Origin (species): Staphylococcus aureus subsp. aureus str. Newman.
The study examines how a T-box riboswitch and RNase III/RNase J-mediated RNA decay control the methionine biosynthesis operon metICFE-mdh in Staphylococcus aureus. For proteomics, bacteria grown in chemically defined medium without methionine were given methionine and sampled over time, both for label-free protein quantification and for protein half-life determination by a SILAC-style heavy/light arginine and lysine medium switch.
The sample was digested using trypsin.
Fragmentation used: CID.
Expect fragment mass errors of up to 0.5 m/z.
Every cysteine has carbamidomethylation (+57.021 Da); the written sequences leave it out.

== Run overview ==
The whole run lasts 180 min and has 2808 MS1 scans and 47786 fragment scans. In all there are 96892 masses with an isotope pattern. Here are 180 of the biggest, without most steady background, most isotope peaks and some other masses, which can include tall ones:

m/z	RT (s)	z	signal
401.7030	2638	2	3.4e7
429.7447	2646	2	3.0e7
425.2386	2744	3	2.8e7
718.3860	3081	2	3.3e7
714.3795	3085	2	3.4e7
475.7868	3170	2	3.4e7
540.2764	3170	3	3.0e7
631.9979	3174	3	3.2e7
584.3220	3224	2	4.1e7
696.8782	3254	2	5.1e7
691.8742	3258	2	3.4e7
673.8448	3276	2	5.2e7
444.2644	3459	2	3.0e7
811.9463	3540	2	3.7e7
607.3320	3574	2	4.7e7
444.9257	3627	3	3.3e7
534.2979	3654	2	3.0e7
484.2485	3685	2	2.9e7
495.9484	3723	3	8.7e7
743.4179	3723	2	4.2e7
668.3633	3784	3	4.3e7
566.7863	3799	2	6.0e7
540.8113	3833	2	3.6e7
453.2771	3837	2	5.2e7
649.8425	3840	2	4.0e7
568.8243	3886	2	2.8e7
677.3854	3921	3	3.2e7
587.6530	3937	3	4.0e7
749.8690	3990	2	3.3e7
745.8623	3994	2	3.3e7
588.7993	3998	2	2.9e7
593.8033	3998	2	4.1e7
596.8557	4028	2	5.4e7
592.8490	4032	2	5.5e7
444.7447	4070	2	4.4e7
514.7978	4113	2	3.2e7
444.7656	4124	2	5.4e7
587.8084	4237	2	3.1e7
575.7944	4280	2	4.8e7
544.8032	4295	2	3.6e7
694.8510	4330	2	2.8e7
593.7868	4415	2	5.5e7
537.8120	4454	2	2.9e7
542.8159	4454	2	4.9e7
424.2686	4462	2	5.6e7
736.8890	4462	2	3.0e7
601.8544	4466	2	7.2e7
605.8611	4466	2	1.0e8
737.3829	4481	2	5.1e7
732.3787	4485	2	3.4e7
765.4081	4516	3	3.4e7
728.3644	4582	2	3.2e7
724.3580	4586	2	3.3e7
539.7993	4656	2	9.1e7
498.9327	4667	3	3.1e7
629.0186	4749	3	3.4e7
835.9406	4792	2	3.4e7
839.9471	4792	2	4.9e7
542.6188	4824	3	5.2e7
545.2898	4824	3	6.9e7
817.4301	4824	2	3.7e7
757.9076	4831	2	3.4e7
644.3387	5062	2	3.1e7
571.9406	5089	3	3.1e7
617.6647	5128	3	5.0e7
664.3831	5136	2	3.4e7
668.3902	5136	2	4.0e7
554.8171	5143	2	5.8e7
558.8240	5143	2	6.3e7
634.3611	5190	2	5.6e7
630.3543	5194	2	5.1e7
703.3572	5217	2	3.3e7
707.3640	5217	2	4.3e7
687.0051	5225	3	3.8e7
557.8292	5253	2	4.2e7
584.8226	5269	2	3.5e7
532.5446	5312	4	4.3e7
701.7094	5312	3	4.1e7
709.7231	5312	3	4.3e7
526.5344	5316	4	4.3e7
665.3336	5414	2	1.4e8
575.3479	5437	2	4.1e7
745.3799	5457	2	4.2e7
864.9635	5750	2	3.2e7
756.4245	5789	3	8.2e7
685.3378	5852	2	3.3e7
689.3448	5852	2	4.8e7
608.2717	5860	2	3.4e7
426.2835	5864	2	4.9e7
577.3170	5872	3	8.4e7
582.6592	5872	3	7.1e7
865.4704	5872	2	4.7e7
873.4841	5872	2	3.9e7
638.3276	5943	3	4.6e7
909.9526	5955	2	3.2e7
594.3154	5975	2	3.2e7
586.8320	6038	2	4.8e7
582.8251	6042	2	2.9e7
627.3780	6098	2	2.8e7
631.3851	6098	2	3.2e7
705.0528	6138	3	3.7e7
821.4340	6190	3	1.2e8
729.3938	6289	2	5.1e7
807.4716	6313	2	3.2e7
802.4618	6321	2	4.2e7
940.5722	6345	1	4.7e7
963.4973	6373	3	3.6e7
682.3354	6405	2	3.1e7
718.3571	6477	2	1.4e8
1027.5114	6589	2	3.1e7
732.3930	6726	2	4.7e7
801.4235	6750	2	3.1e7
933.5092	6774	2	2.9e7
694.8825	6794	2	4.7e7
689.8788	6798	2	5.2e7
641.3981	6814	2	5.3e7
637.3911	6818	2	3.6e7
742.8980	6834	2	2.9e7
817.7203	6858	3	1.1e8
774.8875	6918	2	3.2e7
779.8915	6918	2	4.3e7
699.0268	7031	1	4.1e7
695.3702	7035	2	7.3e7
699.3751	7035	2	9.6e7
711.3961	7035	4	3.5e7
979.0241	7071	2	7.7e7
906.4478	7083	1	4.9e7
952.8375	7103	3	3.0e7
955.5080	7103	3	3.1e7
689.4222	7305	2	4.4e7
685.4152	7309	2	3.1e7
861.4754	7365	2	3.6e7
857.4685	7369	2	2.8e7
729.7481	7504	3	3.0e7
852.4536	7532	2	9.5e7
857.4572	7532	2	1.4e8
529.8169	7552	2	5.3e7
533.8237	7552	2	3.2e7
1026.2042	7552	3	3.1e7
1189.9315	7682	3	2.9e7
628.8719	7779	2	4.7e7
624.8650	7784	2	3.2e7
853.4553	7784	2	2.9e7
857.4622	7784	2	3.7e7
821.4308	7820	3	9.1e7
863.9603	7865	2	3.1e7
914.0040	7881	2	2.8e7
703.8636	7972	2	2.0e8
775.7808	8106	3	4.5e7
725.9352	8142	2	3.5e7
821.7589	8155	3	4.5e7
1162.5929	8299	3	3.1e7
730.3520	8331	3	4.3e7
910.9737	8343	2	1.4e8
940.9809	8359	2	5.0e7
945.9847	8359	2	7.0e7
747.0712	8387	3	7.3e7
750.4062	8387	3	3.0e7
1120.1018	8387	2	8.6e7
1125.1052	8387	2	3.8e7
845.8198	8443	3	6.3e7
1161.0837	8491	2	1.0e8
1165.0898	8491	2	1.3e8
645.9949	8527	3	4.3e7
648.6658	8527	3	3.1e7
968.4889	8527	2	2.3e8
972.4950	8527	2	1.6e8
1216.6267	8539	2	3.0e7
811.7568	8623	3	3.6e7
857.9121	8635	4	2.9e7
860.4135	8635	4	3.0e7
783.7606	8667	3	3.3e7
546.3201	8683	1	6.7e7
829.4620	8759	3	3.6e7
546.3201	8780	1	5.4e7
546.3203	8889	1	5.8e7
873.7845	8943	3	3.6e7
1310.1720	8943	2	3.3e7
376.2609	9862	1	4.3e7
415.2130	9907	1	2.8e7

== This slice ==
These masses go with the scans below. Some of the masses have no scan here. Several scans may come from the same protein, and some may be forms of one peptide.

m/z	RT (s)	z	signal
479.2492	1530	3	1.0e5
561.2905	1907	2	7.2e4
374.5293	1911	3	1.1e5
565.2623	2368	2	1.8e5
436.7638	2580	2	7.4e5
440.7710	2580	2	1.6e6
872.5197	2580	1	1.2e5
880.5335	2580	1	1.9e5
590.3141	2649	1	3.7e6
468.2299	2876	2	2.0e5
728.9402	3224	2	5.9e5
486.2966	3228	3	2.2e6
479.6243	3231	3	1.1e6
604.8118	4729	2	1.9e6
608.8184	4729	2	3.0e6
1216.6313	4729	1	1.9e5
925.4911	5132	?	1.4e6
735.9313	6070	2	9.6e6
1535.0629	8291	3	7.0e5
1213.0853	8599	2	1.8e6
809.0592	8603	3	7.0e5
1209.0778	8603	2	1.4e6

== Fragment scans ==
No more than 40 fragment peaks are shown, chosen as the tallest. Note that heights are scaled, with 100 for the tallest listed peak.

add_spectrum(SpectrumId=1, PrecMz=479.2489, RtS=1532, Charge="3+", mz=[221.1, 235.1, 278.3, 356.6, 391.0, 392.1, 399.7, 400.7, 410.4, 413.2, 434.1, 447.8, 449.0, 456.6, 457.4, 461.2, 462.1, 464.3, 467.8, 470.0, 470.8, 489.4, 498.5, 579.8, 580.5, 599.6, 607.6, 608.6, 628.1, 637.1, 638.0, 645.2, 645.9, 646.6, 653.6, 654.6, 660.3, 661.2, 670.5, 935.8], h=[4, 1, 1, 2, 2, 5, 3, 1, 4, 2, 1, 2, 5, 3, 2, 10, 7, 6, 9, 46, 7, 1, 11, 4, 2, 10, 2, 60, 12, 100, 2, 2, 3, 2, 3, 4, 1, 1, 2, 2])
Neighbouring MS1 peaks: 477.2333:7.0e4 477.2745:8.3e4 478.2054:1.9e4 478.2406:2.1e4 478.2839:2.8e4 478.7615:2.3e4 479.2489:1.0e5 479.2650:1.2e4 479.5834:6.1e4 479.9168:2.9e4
Identified fragments:
221.1  b2
392.1  y7 2+
413.2  a4
449.0  y8 2+
461.2  y4
498.5  y9 2+
579.8  y10 2+
599.6  y11-H2O 2+ or y11-NH3 2+
608.6  y11 2+
628.1  y12-H2O 2+
637.1  y12 2+
645.2  b12 2+
Best candidate: YGGYVLAHNKGEK (prob. 99%)
Protein: Phosphoglucosamine mutase (glmM, A6QJ02)

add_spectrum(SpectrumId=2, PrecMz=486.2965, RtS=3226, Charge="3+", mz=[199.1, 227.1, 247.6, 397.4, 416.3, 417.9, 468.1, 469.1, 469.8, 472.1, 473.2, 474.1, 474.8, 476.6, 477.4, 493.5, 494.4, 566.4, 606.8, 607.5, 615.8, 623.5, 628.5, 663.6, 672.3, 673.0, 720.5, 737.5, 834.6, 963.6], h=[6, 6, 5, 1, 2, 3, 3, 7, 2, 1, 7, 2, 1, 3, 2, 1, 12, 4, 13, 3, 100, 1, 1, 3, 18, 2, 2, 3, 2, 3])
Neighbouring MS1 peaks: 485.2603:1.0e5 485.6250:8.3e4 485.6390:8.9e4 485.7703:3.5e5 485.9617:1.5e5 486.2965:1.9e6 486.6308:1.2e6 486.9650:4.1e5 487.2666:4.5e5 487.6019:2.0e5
Identified fragments:
227.1  b2
247.6  y4 2+
417.9  b8 2+
473.2  b9-H2O 2+
494.4  y4
566.4  y10 2+
606.8  y11-H2O 2+
615.8  y11 2+
663.6  y12-H2O 2+
672.3  y12 2+
834.6  b8
963.6  b9
Best candidate: ILVR[+10.0083]PSGTEPLVR[+10.0083] (prob. 99%)
Protein: Phosphoglucosamine mutase (glmM, A6QJ02)

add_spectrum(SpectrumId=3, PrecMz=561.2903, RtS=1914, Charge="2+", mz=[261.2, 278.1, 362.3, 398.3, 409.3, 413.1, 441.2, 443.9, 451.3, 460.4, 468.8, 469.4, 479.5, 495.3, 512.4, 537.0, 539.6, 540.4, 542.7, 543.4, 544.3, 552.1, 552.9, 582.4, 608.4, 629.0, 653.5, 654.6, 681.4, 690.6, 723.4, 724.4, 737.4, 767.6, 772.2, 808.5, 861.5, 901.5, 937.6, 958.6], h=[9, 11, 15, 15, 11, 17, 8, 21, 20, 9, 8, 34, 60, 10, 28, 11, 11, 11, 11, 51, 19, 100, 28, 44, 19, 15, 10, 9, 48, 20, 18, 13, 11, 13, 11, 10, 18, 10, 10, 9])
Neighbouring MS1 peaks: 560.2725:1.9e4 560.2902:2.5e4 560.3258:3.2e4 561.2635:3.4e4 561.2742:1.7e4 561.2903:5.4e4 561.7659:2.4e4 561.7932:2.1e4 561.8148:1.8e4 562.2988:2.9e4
Identified fragments:
261.2  y2
278.1  b3
398.3  y3
413.1  a4
441.2  b4
451.3  y4-H2O or y8 2+
469.4  y4
552.1  parent-H2O 2+
582.4  y5
653.5  b6
681.4  y6
861.5  b8
901.5  y8
958.6  y9
Best candidate: YGGYVLAHNK (prob. 99%)
Protein: Phosphoglucosamine mutase (glmM, A6QJ02)

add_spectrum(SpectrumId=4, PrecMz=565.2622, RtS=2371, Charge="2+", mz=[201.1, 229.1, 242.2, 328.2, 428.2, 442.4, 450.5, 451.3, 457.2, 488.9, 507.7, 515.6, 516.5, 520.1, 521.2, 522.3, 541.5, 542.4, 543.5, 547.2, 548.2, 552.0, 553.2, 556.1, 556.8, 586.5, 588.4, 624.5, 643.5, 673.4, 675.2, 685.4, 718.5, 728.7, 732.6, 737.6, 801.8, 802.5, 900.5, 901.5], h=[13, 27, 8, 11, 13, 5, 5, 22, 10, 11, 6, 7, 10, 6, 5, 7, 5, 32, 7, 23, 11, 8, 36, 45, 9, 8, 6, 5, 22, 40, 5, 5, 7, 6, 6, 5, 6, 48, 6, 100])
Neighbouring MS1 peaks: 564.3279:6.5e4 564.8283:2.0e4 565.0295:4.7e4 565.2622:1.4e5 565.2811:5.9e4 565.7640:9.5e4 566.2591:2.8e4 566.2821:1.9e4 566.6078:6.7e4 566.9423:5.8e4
Identified fragments:
201.1  a2
229.1  b2
242.2  y2
328.2  b3
428.2  y4
451.3  y8 2+
457.2  b4
542.4  y5
543.5  y5 isotope
556.1  parent-H2O 2+
588.4  b5
673.4  y6
685.4  b6-NH3
802.5  y7
901.5  y8
Best candidate: VEVEMNGEGR[+10.0083] (prob. 99%)
Protein: Phosphoglucosamine mutase (glmM, A6QJ02)

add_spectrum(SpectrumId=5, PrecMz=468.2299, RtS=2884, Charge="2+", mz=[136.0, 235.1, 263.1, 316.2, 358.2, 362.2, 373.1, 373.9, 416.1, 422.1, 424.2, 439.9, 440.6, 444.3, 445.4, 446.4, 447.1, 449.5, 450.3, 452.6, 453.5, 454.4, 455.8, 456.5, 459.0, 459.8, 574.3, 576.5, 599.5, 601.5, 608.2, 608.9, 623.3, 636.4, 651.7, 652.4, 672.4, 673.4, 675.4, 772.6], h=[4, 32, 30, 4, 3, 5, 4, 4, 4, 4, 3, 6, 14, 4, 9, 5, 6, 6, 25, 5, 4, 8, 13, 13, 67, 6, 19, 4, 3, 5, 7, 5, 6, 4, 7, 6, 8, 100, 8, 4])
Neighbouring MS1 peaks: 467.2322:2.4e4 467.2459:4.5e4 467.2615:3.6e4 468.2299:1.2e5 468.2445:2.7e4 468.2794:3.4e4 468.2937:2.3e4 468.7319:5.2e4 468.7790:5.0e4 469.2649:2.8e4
Identified fragments:
235.1  a2
263.1  b2
316.2  y2
362.2  b3
445.4  y3
459.0  parent-H2O 2+
574.3  y4
673.4  y5
Best candidate: YVVEEMR[+10.0083] (prob. 99%)
Protein: Phosphoglucosamine mutase (glmM, A6QJ02)

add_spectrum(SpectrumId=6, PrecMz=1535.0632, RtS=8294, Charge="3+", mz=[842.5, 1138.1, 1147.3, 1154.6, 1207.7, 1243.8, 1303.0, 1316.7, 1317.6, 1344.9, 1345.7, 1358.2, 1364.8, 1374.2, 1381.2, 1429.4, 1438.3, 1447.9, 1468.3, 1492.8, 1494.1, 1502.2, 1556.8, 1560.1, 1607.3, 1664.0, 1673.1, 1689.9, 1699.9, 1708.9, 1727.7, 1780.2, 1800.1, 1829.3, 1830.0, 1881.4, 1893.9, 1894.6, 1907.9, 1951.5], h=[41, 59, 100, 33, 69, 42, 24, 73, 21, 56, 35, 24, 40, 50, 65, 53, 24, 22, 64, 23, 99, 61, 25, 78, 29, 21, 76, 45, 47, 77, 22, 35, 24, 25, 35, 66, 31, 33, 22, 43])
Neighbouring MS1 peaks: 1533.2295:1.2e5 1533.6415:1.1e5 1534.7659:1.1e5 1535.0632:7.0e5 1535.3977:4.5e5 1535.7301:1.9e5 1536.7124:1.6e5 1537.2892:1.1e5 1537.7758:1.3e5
Identified fragments:
842.5  y7
1147.3  y20 2+
1207.7  y10
1316.7  y23 2+
1344.9  y11
1345.7  y11 isotope
1438.3  y25 2+
1468.3  y38 3+
1502.2  y26 2+
1556.8  y13
1560.1  y27 2+
1607.3  y28-H2O 2+
1664.0  y29-H2O 2+
1673.1  y29 2+
1727.7  b15
1780.2  b31 2+
1829.3  y32 2+
1893.9  y33 2+
Best candidate: LSDEQENEIEALLDQENPELPRPVGN[+0.9840]DIVHYSDYFEGAQK via the M+1 peak (prob. 55%); or anything else (prob. 45%)
Protein: Phosphoglucosamine mutase (glmM, A6QJ02), if the peptide is right

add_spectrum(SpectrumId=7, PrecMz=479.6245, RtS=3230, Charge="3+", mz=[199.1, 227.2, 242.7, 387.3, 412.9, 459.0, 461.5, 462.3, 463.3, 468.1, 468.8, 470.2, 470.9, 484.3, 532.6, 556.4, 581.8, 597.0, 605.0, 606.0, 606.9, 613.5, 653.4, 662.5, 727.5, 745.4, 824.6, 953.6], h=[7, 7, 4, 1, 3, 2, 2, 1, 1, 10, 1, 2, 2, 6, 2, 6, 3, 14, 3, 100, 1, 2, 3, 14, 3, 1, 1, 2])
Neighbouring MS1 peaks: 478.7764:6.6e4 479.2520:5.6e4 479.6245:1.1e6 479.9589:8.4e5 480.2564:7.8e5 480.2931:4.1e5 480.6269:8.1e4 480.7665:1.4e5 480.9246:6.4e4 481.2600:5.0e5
Against scan 2, the neutral mass is about 20.02 Da lighter. The peaks in common include scan 2's b2. Shifted by that mass, divided by the ion's charge: scan 2's y10 2+ to 556.4, y11 2+ to 606.0, y12 2+ to 662.5.
Identified fragments:
199.1  a2
227.2  b2
242.7  y4 2+
412.9  b8 2+
468.1  b9-H2O 2+
484.3  y4
556.4  y10 2+
597.0  y11-H2O 2+
606.0  y11 2+
653.4  y12-H2O 2+
662.5  y12 2+
824.6  b8
953.6  b9
Best candidate: ILVRPSGTEPLVR (prob. 99%)
Protein: Phosphoglucosamine mutase (glmM, A6QJ02)

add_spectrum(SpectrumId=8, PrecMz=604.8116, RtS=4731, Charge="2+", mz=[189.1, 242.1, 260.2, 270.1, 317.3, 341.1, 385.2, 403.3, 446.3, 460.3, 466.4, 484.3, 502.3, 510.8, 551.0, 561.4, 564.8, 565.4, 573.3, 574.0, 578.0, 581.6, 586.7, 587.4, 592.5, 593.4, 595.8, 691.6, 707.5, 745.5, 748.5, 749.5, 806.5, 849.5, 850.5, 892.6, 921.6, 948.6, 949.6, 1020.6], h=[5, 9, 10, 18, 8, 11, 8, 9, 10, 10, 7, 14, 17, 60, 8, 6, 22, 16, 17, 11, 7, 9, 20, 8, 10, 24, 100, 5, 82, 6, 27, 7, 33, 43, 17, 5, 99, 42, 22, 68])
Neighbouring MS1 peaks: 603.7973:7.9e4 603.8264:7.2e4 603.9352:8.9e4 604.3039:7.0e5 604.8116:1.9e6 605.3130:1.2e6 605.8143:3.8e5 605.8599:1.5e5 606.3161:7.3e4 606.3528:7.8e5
Identified fragments:
189.1  b2
260.2  a3 or y2
270.1  b3-H2O
317.3  y3
385.2  b4-H2O
403.3  b4
446.3  y4
484.3  b5-H2O
502.3  b5
510.8  y9 2+
561.4  y10 2+
593.4  y5
595.8  parent-H2O 2+
707.5  y6
745.5  b7-H2O
806.5  y7
892.6  b8
921.6  y8
1020.6  y9
Best candidate: STVDVNFEGLK (prob. 99%)
Protein: Phosphoglucosamine mutase (glmM, A6QJ02)

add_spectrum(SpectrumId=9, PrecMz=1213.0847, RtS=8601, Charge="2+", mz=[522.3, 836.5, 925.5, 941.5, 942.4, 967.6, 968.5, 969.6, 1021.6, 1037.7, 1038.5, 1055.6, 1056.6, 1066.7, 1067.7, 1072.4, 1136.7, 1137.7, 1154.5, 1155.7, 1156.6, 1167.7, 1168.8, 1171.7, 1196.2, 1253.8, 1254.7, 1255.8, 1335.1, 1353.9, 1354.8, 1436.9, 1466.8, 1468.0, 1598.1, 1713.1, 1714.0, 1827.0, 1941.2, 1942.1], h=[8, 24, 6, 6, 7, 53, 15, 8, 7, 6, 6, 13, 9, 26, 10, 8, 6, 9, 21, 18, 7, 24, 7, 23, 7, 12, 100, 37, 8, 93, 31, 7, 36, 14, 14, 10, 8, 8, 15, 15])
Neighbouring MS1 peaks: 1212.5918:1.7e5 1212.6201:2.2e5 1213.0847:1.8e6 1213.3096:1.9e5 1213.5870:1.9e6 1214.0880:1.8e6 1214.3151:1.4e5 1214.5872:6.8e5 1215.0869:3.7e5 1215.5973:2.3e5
Identified fragments:
522.3  y4
836.5  y7
941.5  b8-H2O
942.4  b8-NH3
967.6  y8
968.5  y8 isotope
1055.6  b9-NH3
1056.6  b9-NH3 isotope
1066.7  y9
1067.7  y9 isotope
1072.4  b9
1154.5  b10-NH3
1155.7  b10-NH3 isotope
1167.7  y10
1168.8  y10 isotope
1171.7  b10
1254.7  y11
1255.8  y11 isotope
1353.9  y12
1354.8  y12 isotope
1466.8  y13
1468.0  y13 isotope
1598.1  y14
1713.1  y15
1714.0  y15 isotope
1827.0  y16
1941.2  y17
1942.1  y17 isotope
Best candidate: NQELNNDMIVSTVMSNLGFYK[+8.0142] (prob. 99%)
Protein: Phosphoglucosamine mutase (glmM, A6QJ02)

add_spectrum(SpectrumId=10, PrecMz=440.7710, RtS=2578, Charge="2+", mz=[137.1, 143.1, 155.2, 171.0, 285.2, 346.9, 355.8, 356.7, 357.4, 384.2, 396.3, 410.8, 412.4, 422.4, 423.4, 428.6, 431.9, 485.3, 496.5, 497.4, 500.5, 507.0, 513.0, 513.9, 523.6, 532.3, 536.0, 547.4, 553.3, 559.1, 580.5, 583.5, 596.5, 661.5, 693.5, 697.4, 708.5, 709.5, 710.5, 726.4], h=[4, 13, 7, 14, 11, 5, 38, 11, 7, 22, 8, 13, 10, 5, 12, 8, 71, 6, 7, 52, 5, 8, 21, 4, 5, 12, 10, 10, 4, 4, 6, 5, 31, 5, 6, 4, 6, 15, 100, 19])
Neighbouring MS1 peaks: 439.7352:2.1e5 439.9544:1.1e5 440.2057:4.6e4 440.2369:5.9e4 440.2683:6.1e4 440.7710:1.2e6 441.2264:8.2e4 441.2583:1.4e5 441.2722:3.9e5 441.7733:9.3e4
Identified fragments:
137.1  y1-H2O
143.1  a2
155.2  y1
171.0  b2
285.2  b3
355.8  y6 2+
384.2  b4
396.3  y3
412.4  y7 2+
431.9  parent-H2O 2+
485.3  b5
497.4  y4
580.5  b6-H2O
596.5  y5
693.5  y6-NH3
708.5  b7-H2O
710.5  y6
726.4  b7
Best candidate: GLNVTIQK[+8.0142] (prob. 99%)
Protein: CTP synthase (pyrG, A6QIX1)

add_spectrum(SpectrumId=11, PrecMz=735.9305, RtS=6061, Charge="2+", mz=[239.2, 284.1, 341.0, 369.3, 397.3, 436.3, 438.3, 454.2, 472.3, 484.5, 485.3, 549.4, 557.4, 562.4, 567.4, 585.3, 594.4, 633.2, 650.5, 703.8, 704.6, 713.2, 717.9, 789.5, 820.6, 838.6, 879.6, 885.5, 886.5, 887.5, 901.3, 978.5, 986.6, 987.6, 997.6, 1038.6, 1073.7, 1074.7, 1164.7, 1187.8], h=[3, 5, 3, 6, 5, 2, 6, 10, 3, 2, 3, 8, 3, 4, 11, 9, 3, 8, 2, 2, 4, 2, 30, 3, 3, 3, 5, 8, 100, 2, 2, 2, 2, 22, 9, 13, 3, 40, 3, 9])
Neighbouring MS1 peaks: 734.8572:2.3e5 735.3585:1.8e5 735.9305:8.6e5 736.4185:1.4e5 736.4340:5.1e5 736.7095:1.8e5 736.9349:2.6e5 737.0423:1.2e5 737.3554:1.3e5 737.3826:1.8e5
Identified fragments:
284.1  b3
369.3  a4
397.3  b4
484.5  b5
557.4  a6
562.4  y4
567.4  b6-H2O
585.3  b6
594.4  y11 2+
633.2  y5
789.5  y7
820.6  b9-H2O
838.6  b9
886.5  y8
887.5  y8 isotope
987.6  y9
1074.7  y10
1187.8  y11
Best candidate: LGIISTPGVAYLTR[+10.0083] (prob. 99%)
Protein: Phosphoglucosamine mutase (glmM, A6QJ02)

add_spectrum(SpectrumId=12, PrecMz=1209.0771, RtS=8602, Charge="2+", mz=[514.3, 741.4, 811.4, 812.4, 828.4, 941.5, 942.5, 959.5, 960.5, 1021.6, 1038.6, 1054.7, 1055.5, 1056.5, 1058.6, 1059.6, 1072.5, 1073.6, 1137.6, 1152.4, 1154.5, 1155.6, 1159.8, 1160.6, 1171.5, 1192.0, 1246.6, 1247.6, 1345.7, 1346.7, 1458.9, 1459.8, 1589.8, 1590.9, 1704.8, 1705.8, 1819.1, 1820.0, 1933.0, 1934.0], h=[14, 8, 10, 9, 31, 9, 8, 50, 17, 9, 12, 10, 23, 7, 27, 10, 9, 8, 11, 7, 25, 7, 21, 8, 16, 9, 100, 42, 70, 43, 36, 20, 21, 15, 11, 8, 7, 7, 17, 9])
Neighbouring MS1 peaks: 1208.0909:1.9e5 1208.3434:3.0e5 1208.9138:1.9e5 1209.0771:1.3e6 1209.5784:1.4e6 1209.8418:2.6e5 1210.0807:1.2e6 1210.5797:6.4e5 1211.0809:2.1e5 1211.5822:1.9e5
Compared with scan 9, this peptide measures about 8.02 Da lighter. Shared peaks include that scan's b9 and b10. Moved by the same mass: that scan's y4 to 514.3, y8 to 959.5, y9 to 1058.6, y10 to 1159.8, y11 to 1246.6.
Identified fragments:
514.3  y4
741.4  y6
811.4  y7-NH3 or b7-NH3
828.4  b7 or y7
941.5  y8-H2O or b8-H2O
959.5  y8
960.5  y8 isotope
1055.5  b9-NH3
1056.5  b9-NH3 isotope
1058.6  y9
1059.6  y9 isotope
1072.5  b9
1152.4  y20 2+
1154.5  b10-NH3
1155.6  b10-NH3 isotope
1159.8  y10
1160.6  y10 isotope
1171.5  b10
1246.6  y11
1247.6  y11 isotope
1345.7  y12
1346.7  y12 isotope
1458.9  y13
1459.8  y13 isotope
1589.8  y14 or b14
1704.8  y15
1705.8  y15 isotope
1819.1  y16
1820.0  y16 isotope
1933.0  y17
1934.0  y17 isotope
Best candidate: NQELNNDMIVSTVMSNLGFYK (prob. 99%)
Protein: Phosphoglucosamine mutase (glmM, A6QJ02)

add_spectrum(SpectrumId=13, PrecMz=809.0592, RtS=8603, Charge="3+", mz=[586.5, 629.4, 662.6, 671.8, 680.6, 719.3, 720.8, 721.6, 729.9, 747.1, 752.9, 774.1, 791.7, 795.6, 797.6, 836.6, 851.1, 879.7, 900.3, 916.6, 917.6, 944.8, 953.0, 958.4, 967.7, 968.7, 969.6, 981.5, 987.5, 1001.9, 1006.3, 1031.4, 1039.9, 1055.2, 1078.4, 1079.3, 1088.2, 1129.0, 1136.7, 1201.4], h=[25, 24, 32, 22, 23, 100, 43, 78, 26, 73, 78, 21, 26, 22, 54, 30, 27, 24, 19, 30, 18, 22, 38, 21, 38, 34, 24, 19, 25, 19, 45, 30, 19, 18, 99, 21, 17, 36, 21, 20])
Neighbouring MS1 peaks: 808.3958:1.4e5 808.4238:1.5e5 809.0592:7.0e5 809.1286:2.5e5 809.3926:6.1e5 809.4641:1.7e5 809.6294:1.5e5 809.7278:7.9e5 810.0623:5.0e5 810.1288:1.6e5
Identified fragments:
586.5  b10 2+
680.6  b12 2+
720.8  b13-H2O 2+
729.9  b13 2+
795.6  b14 2+
836.6  y7
967.7  y8
Best candidate: NQELNNDMIVSTVMSNLGFYK[+8.0142] (prob. 60%); or anything else (prob. 40%)
Protein: Phosphoglucosamine mutase (glmM, A6QJ02), if the peptide is right

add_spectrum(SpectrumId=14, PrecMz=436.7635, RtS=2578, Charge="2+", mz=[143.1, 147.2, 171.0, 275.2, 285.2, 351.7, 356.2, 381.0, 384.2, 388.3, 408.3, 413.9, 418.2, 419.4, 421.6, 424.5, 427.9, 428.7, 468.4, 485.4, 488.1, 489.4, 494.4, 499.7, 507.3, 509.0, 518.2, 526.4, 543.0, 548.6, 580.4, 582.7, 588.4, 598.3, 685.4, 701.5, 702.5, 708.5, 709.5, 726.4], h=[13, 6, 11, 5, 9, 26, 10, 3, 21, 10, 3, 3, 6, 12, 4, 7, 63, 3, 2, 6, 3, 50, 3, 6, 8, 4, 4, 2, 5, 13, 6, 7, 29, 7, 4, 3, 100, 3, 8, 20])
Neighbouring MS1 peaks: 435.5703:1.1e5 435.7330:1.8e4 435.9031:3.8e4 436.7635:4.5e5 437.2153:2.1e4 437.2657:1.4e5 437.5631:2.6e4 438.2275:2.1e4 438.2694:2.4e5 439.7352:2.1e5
Relative to scan 10, this peptide measures about 8.01 Da lighter. Recurring here: scan 10's b2, b3, b4, b5 and b7. Moved by the same mass: scan 10's y1 to 147.2, y3 to 388.3, y4 to 489.4, y5 to 588.4, y6 to 702.5.
Identified fragments:
143.1  a2
147.2  y1
171.0  b2
275.2  y2
285.2  b3
351.7  y6 2+
356.2  a4
384.2  b4
388.3  y3
408.3  y7 2+
427.9  parent-H2O 2+
468.4  b5-NH3
485.4  b5
489.4  y4
580.4  b6-H2O
588.4  y5
598.3  b6
685.4  y6-NH3
702.5  y6
708.5  b7-H2O
709.5  b7-NH3
726.4  b7
Best candidate: GLNVTIQK (prob. 99%)
Protein: CTP synthase (pyrG, A6QIX1)

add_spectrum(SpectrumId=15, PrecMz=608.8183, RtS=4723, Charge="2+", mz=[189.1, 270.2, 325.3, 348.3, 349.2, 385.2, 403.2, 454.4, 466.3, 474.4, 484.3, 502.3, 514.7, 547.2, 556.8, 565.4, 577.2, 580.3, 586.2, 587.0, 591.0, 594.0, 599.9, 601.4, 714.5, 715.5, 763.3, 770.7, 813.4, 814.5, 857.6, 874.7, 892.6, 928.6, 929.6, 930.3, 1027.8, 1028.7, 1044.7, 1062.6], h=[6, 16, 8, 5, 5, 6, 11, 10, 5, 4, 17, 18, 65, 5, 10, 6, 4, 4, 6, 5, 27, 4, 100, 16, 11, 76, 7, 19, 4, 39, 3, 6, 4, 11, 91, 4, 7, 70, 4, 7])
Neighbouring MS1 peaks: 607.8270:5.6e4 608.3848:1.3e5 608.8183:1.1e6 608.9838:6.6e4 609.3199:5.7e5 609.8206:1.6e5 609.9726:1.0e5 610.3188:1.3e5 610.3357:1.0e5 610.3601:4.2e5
Relative to scan 8, this peptide measures about 8.01 Da heavier. The peaks in common include scan 8's b2, b4, b5 and b8. Moved by the same mass: that scan's y3 to 325.3, y4 to 454.4, y5 to 601.4, y6 to 715.5, y7 to 814.5.
Identified fragments:
189.1  b2
270.2  b3-H2O
325.3  y3
385.2  b4-H2O
403.2  b4
454.4  y4
474.4  a5
484.3  b5-H2O
502.3  b5
514.7  y9 2+
565.4  y10 2+
599.9  parent-H2O 2+
601.4  y5
715.5  y6
763.3  b7
814.5  y7
892.6  b8
929.6  y8
1028.7  y9
1044.7  b10-H2O
1062.6  b10
Best candidate: STVDVNFEGLK[+8.0142] (prob. 99%)
Protein: Phosphoglucosamine mutase (glmM, A6QJ02)

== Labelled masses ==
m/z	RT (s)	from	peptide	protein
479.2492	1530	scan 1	YGGYVLAHNKGEK	glmM
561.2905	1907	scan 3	YGGYVLAHNK	glmM
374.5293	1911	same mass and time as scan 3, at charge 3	YGGYVLAHNK	glmM
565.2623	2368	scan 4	VEVEMNGEGR[+10.0083]	glmM
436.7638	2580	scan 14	GLNVTIQK	pyrG
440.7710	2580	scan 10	GLNVTIQK[+8.0142]	pyrG
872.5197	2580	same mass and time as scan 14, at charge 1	GLNVTIQK	pyrG
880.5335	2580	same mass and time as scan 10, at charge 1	GLNVTIQK[+8.0142]	pyrG
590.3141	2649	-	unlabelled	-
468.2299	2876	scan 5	YVVEEMR[+10.0083]	glmM
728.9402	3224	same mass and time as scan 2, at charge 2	ILVR[+10.0083]PSGTEPLVR[+10.0083]	glmM
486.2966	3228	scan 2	ILVR[+10.0083]PSGTEPLVR[+10.0083]	glmM
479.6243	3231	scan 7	ILVRPSGTEPLVR	glmM
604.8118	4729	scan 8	STVDVNFEGLK	glmM
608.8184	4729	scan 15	STVDVNFEGLK[+8.0142]	glmM
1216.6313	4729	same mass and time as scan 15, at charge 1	STVDVNFEGLK[+8.0142]	glmM
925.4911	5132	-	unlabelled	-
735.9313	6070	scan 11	LGIISTPGVAYLTR[+10.0083]	glmM
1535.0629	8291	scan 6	LSDEQENEIEALLDQENPELPRPVGN[+0.9840]DIVHYSDYFEGAQK via the M+1 peak (uncertain)	glmM, if the peptide is right
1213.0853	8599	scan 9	NQELNNDMIVSTVMSNLGFYK[+8.0142]	glmM
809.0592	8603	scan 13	NQELNNDMIVSTVMSNLGFYK[+8.0142] (uncertain)	glmM, if the peptide is right
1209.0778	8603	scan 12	NQELNNDMIVSTVMSNLGFYK	glmM

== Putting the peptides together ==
- Scans 1, 2, 3, 4, 5, 7, 8, 9, 11, 12 and 15: 8 peptides of Phosphoglucosamine mutase (glmM, A6QJ02). These scans cover residues 29-41, 76-89, 167-177, 274-294, 312-318 and 399-421 of its 451 residues. Scans 6 and 13 may belong here too.